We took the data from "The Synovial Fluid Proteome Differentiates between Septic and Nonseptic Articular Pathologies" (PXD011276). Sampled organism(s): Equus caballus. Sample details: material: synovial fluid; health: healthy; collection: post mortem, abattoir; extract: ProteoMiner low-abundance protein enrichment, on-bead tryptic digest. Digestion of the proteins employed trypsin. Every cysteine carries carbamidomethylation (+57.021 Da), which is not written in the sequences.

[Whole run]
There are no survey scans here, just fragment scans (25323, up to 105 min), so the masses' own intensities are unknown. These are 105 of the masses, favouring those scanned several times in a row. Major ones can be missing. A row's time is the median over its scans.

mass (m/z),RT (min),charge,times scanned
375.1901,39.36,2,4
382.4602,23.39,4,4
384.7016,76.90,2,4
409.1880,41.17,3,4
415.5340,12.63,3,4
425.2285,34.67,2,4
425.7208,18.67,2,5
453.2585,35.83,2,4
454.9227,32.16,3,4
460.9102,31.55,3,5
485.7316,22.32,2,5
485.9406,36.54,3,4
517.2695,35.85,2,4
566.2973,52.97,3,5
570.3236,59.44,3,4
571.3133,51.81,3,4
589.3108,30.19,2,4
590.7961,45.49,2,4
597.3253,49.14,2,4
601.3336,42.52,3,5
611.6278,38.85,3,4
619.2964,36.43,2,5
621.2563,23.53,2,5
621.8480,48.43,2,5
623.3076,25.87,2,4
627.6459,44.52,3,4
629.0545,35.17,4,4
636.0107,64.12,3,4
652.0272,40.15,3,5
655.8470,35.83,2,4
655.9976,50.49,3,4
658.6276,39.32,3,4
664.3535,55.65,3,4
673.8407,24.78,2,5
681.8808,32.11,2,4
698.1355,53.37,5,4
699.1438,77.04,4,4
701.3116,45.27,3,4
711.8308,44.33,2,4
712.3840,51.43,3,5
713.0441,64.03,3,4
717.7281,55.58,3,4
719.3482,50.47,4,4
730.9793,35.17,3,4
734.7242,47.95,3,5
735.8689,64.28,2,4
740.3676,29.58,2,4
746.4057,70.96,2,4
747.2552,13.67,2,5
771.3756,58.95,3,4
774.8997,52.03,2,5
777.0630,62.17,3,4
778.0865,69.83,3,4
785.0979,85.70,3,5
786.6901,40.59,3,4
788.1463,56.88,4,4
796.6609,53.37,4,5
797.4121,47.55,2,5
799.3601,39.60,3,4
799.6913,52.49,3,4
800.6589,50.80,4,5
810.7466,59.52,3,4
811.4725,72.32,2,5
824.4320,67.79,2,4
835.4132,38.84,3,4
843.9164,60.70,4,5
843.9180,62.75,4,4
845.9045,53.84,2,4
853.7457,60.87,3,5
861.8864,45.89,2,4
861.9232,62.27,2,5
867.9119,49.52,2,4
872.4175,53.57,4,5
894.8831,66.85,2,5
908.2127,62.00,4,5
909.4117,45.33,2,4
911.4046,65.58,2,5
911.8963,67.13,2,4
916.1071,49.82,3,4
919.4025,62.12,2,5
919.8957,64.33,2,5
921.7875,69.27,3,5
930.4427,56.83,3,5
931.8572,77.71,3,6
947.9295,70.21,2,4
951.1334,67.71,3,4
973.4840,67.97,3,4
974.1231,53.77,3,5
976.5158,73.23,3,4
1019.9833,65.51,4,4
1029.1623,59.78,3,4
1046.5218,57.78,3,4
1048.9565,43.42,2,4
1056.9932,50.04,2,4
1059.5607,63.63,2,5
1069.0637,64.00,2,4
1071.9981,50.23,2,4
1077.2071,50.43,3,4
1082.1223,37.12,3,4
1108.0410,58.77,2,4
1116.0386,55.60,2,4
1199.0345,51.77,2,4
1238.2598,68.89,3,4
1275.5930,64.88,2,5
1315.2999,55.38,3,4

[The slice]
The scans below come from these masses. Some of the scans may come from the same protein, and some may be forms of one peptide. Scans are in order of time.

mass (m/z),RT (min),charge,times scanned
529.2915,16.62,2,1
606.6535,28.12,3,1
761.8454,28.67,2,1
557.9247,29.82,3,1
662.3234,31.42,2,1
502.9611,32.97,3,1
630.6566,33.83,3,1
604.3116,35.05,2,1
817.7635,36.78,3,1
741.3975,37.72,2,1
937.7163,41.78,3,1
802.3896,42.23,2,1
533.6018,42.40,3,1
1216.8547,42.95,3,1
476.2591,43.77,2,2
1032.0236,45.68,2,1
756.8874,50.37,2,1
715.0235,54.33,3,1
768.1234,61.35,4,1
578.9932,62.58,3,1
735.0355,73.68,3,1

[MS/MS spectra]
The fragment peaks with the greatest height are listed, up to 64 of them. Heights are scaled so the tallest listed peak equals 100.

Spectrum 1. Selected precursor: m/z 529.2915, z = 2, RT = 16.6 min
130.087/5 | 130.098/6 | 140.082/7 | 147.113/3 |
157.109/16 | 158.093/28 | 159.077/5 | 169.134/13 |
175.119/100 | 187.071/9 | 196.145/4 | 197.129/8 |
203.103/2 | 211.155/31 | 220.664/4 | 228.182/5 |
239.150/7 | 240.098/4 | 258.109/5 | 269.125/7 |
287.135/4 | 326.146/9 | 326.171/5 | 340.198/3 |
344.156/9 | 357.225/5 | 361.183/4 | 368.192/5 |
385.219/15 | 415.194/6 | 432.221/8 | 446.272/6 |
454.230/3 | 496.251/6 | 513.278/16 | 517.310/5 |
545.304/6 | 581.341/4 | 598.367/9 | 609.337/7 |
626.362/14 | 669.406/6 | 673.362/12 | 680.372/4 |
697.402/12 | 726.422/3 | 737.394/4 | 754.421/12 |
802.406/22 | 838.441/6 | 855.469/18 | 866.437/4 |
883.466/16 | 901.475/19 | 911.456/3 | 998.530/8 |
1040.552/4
Sequence: RVEQLAGER, probability 0.99
Peak labels: 157.109 y1-H2O, 158.093 y1-NH3, 159.077 int GE-CO, 175.119 y1, 187.071 int GE, 228.182 a2, 239.150 b2-NH3, 240.098 int EQ-H2O, 258.109 int EQ, 287.135 y2-NH3, 340.198 b6-H2O^2, 344.156 y3-NH3, 357.225 a3, 361.183 y3, 368.192 b3-NH3, 385.219 b3, 415.194 y4-NH3, 432.221 y4, 496.251 b4-NH3, 513.278 b4, 545.304 y5, 598.367 a5, 609.337 b5-NH3, 626.362 b5, 669.406 a6, 673.362 y6, 680.372 b6-NH3, 697.402 b6, 726.422 a7, 737.394 b7-NH3, 754.421 b7, 802.406 y7, 855.469 a8, 866.437 b8-NH3, 883.466 b8, 901.475 y8

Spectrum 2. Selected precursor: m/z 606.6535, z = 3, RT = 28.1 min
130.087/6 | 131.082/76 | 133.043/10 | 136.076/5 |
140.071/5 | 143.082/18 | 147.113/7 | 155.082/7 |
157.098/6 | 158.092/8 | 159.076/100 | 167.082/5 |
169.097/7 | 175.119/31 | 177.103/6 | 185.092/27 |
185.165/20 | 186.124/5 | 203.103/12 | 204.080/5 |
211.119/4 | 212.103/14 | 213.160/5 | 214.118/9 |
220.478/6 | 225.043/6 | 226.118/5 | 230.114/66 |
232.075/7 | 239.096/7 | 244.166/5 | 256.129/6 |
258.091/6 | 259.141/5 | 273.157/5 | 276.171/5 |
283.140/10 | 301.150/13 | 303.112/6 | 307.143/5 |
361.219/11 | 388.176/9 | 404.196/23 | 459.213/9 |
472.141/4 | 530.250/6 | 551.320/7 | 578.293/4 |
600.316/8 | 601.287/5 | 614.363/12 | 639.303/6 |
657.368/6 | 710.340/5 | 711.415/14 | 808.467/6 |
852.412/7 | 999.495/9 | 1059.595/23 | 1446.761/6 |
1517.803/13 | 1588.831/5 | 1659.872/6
Sequence: SAAAACARPPGPPPGLATR, probability 0.99
Peak labels: 131.082 a2, 133.043 imm(C(cam)), 143.082 int AA, 155.082 int PG, 158.092 y1-NH3, 159.076 b2, 175.119 y1, 204.080 int AC-CO, 212.103 b3-H2O, 214.118 int AAA, 230.114 b3, 232.075 int AC, 259.141 y2-NH3, 273.157 a4, 283.140 b4-H2O, 301.150 b4, 303.112 int AAC, 388.176 int CAR, 459.213 int ACAR, 614.363 y6, 711.415 y7, 808.467 y8, 1059.595 y11, 1446.761 y14, 1517.803 y15, 1588.831 y16, 1659.872 y17

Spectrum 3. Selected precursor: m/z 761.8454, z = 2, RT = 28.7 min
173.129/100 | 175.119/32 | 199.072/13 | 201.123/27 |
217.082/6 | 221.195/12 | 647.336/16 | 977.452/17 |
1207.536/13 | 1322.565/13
Sequence: SLDTENSETELER, probability 0.90
Peak labels: 173.129 a2, 175.119 y1, 199.072 int DT-H2O, 201.123 b2, 217.082 int DT, 647.336 y5, 977.452 y8, 1207.536 y10, 1322.565 y11

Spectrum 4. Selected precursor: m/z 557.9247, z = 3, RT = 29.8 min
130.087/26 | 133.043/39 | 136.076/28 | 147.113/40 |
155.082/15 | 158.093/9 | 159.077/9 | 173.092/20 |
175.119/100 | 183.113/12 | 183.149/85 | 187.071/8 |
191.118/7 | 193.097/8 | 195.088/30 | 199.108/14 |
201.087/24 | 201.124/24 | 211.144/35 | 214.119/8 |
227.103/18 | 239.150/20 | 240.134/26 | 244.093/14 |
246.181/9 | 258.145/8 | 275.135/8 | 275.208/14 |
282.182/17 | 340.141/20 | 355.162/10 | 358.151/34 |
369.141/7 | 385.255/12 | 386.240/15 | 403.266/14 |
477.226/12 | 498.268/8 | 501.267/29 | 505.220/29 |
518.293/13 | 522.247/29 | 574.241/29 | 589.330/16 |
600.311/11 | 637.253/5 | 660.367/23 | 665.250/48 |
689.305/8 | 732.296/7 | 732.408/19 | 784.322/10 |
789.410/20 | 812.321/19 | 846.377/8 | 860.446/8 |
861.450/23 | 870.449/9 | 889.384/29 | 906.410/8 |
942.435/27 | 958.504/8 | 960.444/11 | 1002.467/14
Sequence: HGYFCFAEAADQKK, probability 0.99
Peak labels: 130.087 y1-NH3, 133.043 imm(C(cam)), 136.076 imm(Y), 147.113 y1, 195.088 b2, 275.208 y2, 340.141 b3-H2O, 358.151 b3, 385.255 y3-H2O, 386.240 y3-NH3, 403.266 y3, 477.226 a4, 501.267 y4-NH3, 505.220 b4, 518.293 y4, 589.330 y5, 637.253 a5, 660.367 y6, 665.250 b5, 784.322 a6, 789.410 y7, 812.321 b6, 860.446 y8

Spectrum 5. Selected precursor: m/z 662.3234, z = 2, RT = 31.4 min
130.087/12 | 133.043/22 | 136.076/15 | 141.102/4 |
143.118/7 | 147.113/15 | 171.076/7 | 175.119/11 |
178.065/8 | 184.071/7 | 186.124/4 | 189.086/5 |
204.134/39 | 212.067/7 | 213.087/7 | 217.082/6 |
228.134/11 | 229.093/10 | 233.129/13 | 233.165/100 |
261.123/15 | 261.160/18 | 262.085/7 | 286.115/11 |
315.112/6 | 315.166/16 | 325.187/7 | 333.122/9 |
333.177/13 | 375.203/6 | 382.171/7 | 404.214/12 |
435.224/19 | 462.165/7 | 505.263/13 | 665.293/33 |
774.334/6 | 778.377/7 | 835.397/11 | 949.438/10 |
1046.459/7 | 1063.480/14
Sequence: FLNNGICTAEGK, probability 0.99
Peak labels: 130.087 y1-NH3, 133.043 imm(C(cam)), 147.113 y1, 186.124 y2-H2O, 204.134 y2, 228.134 int LN, 229.093 int NN, 233.165 a2, 261.160 b2, 262.085 int CT, 286.115 int NNG, 315.112 int CTA-H2O, 315.166 y3-H2O, 333.122 int CTA, 333.177 y3, 375.203 b3, 404.214 y4, 462.165 int CTAE, 505.263 y5, 665.293 y6, 778.377 y7, 835.397 y8, 949.438 y9, 1046.459 y10-NH3, 1063.480 y10

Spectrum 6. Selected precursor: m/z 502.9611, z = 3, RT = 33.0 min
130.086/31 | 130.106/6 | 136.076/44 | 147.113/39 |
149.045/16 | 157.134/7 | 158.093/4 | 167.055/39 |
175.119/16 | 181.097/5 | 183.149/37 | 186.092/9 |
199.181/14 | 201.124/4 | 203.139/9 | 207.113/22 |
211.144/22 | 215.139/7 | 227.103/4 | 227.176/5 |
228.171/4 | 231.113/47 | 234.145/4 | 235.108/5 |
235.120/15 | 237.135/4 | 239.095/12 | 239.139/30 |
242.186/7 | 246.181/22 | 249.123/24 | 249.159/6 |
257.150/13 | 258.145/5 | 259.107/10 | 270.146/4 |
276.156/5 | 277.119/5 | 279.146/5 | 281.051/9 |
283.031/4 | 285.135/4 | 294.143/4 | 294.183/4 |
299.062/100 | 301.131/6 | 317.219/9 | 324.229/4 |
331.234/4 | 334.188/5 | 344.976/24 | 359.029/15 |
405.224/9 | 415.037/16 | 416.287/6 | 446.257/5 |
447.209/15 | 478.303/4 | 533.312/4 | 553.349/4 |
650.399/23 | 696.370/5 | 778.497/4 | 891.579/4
Sequence: EFEPLLKPHVAVK, probability 0.99
Peak labels: 130.086 y1-NH3, 147.113 y1, 228.171 y2-H2O, 246.181 y2, 249.123 a2, 259.107 b2-H2O, 277.119 b2, 317.219 y3, 324.229 int PLL, 334.188 int PHV, 405.224 int PHVA, 416.287 y4, 553.349 y5, 650.399 y6, 778.497 y7, 891.579 y8

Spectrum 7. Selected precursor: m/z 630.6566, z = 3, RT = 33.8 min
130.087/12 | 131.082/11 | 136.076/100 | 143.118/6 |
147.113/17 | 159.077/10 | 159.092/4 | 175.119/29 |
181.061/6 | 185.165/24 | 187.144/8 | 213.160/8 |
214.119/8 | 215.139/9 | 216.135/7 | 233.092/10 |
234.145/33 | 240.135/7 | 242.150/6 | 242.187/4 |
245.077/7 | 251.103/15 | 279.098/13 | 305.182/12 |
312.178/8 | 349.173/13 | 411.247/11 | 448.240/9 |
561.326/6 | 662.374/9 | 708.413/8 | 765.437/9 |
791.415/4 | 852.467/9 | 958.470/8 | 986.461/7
Sequence: ASQSRPNSSALETLVDSK, probability 0.99
Peak labels: 130.087 y1-NH3, 131.082 a2, 147.113 y1, 159.077 b2, 216.135 y2-H2O, 234.145 y2, 349.173 y3, 448.240 y4, 561.326 y5, 662.374 y6, 791.415 y7, 958.470 a10, 986.461 b10

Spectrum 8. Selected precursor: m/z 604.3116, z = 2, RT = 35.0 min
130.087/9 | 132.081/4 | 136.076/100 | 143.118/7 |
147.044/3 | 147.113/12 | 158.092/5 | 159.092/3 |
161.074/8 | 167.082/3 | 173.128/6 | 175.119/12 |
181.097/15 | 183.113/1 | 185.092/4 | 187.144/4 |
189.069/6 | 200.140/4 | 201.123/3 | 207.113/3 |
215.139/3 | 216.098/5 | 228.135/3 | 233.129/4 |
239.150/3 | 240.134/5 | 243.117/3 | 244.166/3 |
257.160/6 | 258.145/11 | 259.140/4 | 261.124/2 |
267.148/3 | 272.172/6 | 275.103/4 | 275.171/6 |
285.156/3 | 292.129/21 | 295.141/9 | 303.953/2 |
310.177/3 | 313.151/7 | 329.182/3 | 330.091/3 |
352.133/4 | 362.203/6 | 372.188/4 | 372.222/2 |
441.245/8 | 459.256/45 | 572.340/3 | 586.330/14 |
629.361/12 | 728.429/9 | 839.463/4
Sequence: GMYQVGLPSQK, probability 0.99
Peak labels: 130.087 y1-NH3, 136.076 imm(Y), 147.113 y1, 161.074 a2, 167.082 int PS-H2O, 185.092 int PS, 189.069 b2, 200.140 int QV-CO, 216.098 int SQ, 228.135 int QV, 257.160 y2-H2O, 258.145 y2-NH3, 275.171 y2, 285.156 int QVG, 292.129 int YQ, 295.141 int PSQ-H2O, 313.151 int PSQ, 352.133 b3, 362.203 y3, 441.245 y4-H2O, 459.256 y4, 572.340 y5, 629.361 y6, 728.429 y7, 839.463 y8-NH3

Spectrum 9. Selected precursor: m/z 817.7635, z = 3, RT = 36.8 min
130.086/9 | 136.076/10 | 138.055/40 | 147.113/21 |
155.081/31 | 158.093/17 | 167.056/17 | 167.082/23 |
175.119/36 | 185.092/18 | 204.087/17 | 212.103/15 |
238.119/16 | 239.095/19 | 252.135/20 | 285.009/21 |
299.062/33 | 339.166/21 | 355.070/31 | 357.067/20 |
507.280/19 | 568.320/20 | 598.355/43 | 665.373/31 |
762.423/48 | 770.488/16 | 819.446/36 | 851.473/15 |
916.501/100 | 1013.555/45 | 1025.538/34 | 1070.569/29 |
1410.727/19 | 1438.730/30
Sequence: AADRLPNLSSPSATGPPGPPPGAAPR, probability 0.90
Peak labels: 155.081 int GP, 158.093 y1-NH3, 167.082 int SP-H2O, 175.119 y1, 185.092 int SP, 212.103 int PN, 252.135 int GPP, 507.280 y11^2, 568.320 y6, 665.373 y7, 762.423 y8, 819.446 y9, 851.473 b8, 916.501 y10, 1013.555 y11, 1025.538 b10, 1070.569 y12, 1410.727 a15, 1438.730 b15

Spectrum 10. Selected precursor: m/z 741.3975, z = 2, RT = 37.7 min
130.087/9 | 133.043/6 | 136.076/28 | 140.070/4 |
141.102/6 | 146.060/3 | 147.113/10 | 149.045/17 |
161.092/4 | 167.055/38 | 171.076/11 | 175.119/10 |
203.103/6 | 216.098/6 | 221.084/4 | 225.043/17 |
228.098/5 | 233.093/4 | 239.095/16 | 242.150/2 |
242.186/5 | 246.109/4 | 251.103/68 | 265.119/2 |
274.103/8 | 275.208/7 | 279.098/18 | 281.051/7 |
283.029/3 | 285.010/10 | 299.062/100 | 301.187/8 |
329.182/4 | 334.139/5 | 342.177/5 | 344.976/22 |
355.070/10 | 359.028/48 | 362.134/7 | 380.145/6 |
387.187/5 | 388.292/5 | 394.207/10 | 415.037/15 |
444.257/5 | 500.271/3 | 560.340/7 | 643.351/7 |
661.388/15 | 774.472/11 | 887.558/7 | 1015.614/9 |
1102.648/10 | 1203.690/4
Sequence: DYTSGALLTGDLKK, probability 0.99
Peak labels: 130.087 y1-NH3, 136.076 imm(Y), 147.113 y1, 216.098 int SGA, 228.098 int TSG-H2O, 242.150 int GAL, 246.109 int TSG, 251.103 a2, 274.103 int TGD, 275.208 y2, 279.098 b2, 329.182 int SGAL, 362.134 b3-H2O, 380.145 b3, 387.187 int LTGD, 388.292 y3, 560.340 y5, 661.388 y6, 774.472 y7, 887.558 y8, 1015.614 y10, 1102.648 y11, 1203.690 y12

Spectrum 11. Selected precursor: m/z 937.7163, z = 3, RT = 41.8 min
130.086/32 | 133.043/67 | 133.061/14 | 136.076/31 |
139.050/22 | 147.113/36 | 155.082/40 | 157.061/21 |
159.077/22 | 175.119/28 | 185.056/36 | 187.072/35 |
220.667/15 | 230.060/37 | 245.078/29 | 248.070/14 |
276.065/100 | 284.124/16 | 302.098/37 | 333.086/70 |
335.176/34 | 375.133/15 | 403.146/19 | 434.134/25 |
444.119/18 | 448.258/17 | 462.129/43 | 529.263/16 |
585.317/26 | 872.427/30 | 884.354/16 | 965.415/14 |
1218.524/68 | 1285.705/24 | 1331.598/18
Sequence: CDGEVDCITGEDEIGCEGTEHLGMK, probability 0.90
Peak labels: 130.086 y1-NH3, 133.043 a1, 147.113 y1, 159.077 int TG, 187.072 int GE, 245.078 int ED, 248.070 a2, 276.065 b2, 302.098 int DGE, 333.086 b3, 335.176 y3, 375.133 int VDC, 403.146 int TGED, 434.134 a4, 444.119 b4-H2O, 448.258 y4, 462.129 b4, 585.317 y5, 872.427 y8, 1218.524 y11, 1331.598 y12

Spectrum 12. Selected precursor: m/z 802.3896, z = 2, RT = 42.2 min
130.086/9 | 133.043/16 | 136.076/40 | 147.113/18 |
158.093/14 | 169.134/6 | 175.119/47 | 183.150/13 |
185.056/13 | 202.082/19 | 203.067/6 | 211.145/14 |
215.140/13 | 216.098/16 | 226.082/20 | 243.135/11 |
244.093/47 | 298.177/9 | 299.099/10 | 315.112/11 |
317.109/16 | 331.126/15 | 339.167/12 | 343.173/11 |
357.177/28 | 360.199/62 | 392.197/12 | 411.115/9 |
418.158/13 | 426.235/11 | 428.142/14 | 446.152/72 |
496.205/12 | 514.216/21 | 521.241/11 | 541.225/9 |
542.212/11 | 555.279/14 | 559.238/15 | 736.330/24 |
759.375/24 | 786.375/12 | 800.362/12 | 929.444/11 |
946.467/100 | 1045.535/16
Sequence: DSNELVPLSQENMK, probability 0.99
Peak labels: 130.086 y1-NH3, 147.113 y1, 183.150 int PL-CO, 185.056 b2-H2O, 202.082 int SN, 203.067 b2, 211.145 int PL, 215.140 int EL-CO, 216.098 int SQ, 226.082 int NE-H2O, 243.135 int EL, 244.093 int NE, 298.177 int PLS, 299.099 b3-H2O, 317.109 b3, 331.126 int SNE, 339.167 int NEL-H2O, 357.177 int NEL, 392.197 y3, 418.158 a4, 426.235 int PLSQ, 428.142 b4-H2O, 446.152 b4, 521.241 y4, 541.225 b5-H2O, 542.212 b5-NH3, 555.279 int PLSQE, 559.238 b5, 736.330 y6, 929.444 y8-NH3, 946.467 y8, 1045.535 y9

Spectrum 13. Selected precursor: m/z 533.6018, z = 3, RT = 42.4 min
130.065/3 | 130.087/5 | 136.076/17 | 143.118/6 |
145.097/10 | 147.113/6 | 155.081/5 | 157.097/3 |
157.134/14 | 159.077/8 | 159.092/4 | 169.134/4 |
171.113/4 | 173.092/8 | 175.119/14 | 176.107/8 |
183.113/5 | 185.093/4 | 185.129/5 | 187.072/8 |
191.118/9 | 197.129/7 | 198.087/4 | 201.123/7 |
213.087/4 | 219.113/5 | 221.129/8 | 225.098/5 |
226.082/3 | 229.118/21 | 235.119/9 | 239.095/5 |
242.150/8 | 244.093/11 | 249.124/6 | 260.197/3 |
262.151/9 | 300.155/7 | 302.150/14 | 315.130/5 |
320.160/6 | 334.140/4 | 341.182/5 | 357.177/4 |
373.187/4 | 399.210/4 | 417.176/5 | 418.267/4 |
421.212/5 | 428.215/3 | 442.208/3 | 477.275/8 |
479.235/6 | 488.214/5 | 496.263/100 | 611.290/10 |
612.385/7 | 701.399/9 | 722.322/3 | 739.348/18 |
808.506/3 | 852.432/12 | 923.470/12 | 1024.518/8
Sequence: GALDAFTAIQDPHSR, probability 0.99
Peak labels: 175.119 y1, 242.150 b3, 262.151 y2, 300.155 int ALD, 302.150 int AFT-H2O, 320.160 int AFT, 334.140 int DAF, 357.177 b4, 399.210 y3, 428.215 b5, 479.235 y4-NH3, 496.263 y4, 611.290 y5, 722.322 y6-NH3, 739.348 y6, 852.432 y7, 923.470 y8, 1024.518 y9

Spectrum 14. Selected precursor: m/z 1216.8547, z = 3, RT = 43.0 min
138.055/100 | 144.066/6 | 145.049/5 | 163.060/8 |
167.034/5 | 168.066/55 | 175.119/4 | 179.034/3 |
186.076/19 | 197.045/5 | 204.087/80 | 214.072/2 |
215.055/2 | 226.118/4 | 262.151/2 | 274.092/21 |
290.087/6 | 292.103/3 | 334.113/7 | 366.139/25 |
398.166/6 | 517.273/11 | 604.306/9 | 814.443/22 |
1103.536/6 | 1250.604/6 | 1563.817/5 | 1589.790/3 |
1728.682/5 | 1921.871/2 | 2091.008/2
Sequence: LDAHEGGGTTCAGDGEAEPQGDCIFSSDPISPSASR, probability 0.60
Peak labels: 175.119 y1, 262.151 y2, 517.273 y5, 604.306 y6, 814.443 y8, 1103.536 y11, 1250.604 y12, 1728.682 b18

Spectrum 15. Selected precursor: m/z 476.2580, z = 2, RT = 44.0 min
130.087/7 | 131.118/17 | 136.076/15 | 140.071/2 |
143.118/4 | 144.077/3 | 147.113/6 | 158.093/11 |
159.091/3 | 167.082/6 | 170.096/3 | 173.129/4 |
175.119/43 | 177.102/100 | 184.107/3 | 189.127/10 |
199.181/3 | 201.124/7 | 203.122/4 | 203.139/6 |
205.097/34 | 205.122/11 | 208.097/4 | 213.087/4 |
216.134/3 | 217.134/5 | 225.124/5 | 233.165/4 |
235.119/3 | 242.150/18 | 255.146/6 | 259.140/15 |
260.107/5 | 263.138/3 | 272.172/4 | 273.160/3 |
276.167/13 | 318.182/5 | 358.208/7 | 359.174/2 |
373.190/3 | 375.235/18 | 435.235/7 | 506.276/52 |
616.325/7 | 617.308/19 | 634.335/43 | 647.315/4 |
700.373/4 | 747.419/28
Sequence: GFLQMVTR, probability 0.99
Peak labels: 158.093 y1-NH3, 173.129 int VT-CO, 175.119 y1, 177.102 a2, 201.124 int VT, 205.097 b2, 242.150 int LQ, 259.140 y2-NH3, 260.107 int QM, 276.167 y2, 318.182 b3, 358.208 y3-NH3, 359.174 int QMV, 373.190 int LQM, 375.235 y3, 506.276 y4, 616.325 y5-H2O, 617.308 y5-NH3, 634.335 y5, 747.419 y6

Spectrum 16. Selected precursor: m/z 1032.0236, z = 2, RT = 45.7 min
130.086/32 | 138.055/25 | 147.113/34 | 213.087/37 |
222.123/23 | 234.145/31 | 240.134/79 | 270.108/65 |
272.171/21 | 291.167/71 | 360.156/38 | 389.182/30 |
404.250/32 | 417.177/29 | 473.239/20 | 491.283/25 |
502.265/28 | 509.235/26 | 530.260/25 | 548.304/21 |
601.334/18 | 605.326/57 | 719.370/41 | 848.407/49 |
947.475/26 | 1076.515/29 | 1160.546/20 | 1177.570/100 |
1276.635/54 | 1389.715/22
Sequence: EKGPDFLVTEVENGGSLGSK, probability 0.99
Peak labels: 130.086 y1-NH3, 147.113 y1, 213.087 int PD, 234.145 y2, 240.134 b2-H2O, 270.108 int GPD, 291.167 y3, 360.156 int PDF, 404.250 y4, 417.177 int GPDF, 473.239 int PDFL, 491.283 y5, 509.235 b5-H2O, 548.304 y6, 605.326 y7, 719.370 y8, 848.407 y9, 947.475 y10, 1076.515 y11, 1160.546 y12-NH3, 1177.570 y12, 1276.635 y13, 1389.715 y14

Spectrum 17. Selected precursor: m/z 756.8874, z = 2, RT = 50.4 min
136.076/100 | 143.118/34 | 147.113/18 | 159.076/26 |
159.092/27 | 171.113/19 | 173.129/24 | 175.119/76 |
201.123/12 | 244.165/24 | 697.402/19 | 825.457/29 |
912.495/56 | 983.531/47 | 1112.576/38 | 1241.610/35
Sequence: TGIEEASGAFVYLR, probability 0.99
Peak labels: 136.076 imm(Y), 143.118 int GI-CO, 159.076 b2, 171.113 int GI, 175.119 y1, 244.165 a3, 697.402 y5, 825.457 y7, 912.495 y8, 983.531 y9, 1112.576 y10, 1241.610 y11

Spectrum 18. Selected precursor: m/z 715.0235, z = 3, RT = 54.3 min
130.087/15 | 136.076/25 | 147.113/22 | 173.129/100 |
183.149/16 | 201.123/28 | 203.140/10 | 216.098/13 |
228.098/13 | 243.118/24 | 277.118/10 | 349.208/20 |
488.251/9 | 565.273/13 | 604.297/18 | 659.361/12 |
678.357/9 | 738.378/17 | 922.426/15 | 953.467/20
Sequence: SLFEKEVDELSQNFQTTK, probability 0.90
Peak labels: 130.087 y1-NH3, 147.113 y1, 173.129 a2, 201.123 b2, 216.098 int SQ, 277.118 int FE, 349.208 y3, 738.378 y6, 953.467 y8

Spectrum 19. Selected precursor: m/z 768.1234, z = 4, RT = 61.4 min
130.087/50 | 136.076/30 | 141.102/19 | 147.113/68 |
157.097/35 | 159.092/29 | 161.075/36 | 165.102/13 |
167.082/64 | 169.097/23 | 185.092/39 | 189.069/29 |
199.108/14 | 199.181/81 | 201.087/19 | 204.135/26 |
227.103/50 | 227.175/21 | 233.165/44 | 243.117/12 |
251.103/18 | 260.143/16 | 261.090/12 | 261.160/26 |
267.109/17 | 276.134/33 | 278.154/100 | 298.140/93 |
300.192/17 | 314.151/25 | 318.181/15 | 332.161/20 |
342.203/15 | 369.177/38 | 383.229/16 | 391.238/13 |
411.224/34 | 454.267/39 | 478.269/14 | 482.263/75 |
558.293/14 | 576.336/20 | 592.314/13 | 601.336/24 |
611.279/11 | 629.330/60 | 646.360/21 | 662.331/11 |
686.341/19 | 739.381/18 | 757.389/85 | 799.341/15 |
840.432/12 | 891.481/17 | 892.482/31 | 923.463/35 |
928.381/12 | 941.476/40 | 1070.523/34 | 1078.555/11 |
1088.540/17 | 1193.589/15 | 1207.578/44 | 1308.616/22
Sequence: APEALFQPSFLGMESSGIHETTFNSIMK, probability 0.99
Peak labels: 130.087 y1-NH3, 141.102 a2, 147.113 y1, 157.097 int PS-CO, 161.075 int GM-CO, 167.082 int PS-H2O, 169.097 b2, 185.092 int PS, 189.069 int GM, 199.108 int PE-CO, 201.087 int EA, 227.103 int PE, 233.165 int LF-CO, 260.143 y2-H2O, 261.090 int ME, 261.160 int LF, 267.109 int HE, 276.134 int FQ, 278.154 y2, 298.140 b3, 314.151 int PSF-H2O, 318.181 int FLG, 332.161 int PSF, 369.177 b4, 391.238 y3, 411.224 int PEAL, 454.267 a5, 478.269 y4, 482.263 b5, 558.293 int PEALF, 592.314 y5, 601.336 a6, 629.330 b6, 739.381 y6, 757.389 b7, 840.432 y7, 923.463 b9-H2O, 941.476 b9, 1070.523 y9, 1088.540 b10, 1207.578 y10

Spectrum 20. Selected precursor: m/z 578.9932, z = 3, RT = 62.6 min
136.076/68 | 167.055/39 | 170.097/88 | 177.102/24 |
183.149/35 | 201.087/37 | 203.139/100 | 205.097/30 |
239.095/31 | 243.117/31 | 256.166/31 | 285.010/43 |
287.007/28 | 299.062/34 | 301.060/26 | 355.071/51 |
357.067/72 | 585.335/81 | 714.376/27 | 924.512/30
Sequence: AALLAELEPLEPEALR, probability 0.90
Peak labels: 256.166 b3, 585.335 y5, 714.376 y6, 924.512 y8

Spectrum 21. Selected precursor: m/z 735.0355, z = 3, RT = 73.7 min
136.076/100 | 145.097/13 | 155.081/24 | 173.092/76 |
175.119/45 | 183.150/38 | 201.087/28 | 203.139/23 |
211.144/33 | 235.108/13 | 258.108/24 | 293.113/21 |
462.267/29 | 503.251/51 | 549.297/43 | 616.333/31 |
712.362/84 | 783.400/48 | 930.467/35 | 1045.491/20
Sequence: AEPLYELVTAADFAYSSTVR, probability 0.90
Peak labels: 136.076 imm(Y), 173.092 a2, 175.119 y1, 183.150 int PL-CO, 201.087 b2, 211.144 int PL, 235.108 int AY, 258.108 int AAD, 293.113 int YE, 462.267 y4, 503.251 int EPLY, 549.297 y5, 616.333 int PLYEL, 712.362 y6, 783.400 y7, 930.467 y8, 1045.491 y9

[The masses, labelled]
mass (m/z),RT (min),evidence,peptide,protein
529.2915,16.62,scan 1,RVEQLAGER,UAP1L1
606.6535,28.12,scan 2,SAAAACARPPGPPPGLATR,UAP1L1
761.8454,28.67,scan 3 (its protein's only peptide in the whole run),SLDTENSETELER,SHTN1 (rests on one peptide)
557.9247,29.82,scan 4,HGYFCFAEAADQKK,NIBAN1
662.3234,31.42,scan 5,FLNNGICTAEGK,CFI
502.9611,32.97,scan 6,EFEPLLKPHVAVK,UAP1L1
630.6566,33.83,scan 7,ASQSRPNSSALETLVDSK,STK10
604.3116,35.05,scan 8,GMYQVGLPSQK,UAP1L1
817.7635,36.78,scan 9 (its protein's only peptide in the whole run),AADRLPNLSSPSATGPPGPPPGAAPR,TOM1 (rests on one peptide)
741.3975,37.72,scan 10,DYTSGALLTGDLKK,WARS1
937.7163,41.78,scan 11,CDGEVDCITGEDEIGCEGTEHLGMK,CFI
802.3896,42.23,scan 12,DSNELVPLSQENMK,NCF2
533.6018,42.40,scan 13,GALDAFTAIQDPHSR,NCF2
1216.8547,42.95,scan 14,LDAHEGGGTTCAGDGEAEPQGDCIFSSDPISPSASR (uncertain),"NIBAN1, if the peptide is right"
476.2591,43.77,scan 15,GFLQMVTR,UAP1L1
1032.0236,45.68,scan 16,EKGPDFLVTEVENGGSLGSK,PKM
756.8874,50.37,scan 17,TGIEEASGAFVYLR,PTPN6
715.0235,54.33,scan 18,SLFEKEVDELSQNFQTTK,NIBAN1
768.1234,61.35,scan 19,APEALFQPSFLGMESSGIHETTFNSIMK,a variant or close relative of ACTB
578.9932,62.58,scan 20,AALLAELEPLEPEALR,UAP1L1
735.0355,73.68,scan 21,AEPLYELVTAADFAYSSTVR,C8B

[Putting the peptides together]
- Scans 1, 2, 6, 8, 15 and 20: 6 peptides of UDP-N-acetylhexosamine pyrophosphorylase-like protein 1 (UAP1L1, A0A3Q2GW03). These scans cover residues 32-47, 52-70, 126-136, 148-156 and 339-359 of its 504 residues.
- Scans 4 and 18: 2 peptides of Niban apoptosis regulator 1 (NIBAN1, A0A9L0THA7). These scans cover residues 173-186 and 367-384 of its 937 residues. Scan 14 may belong here too.
- Scans 5 and 11: 2 peptides of Complement factor I (CFI, A0A9L0RE17). These scans cover residues 160-171 and 337-361 of its 671 residues.
- Scans 12 and 13: 2 peptides of Neutrophil cytosol factor 2 (NCF2, F6T8Y6). These scans cover residues 24-38 and 398-411 of its 526 residues.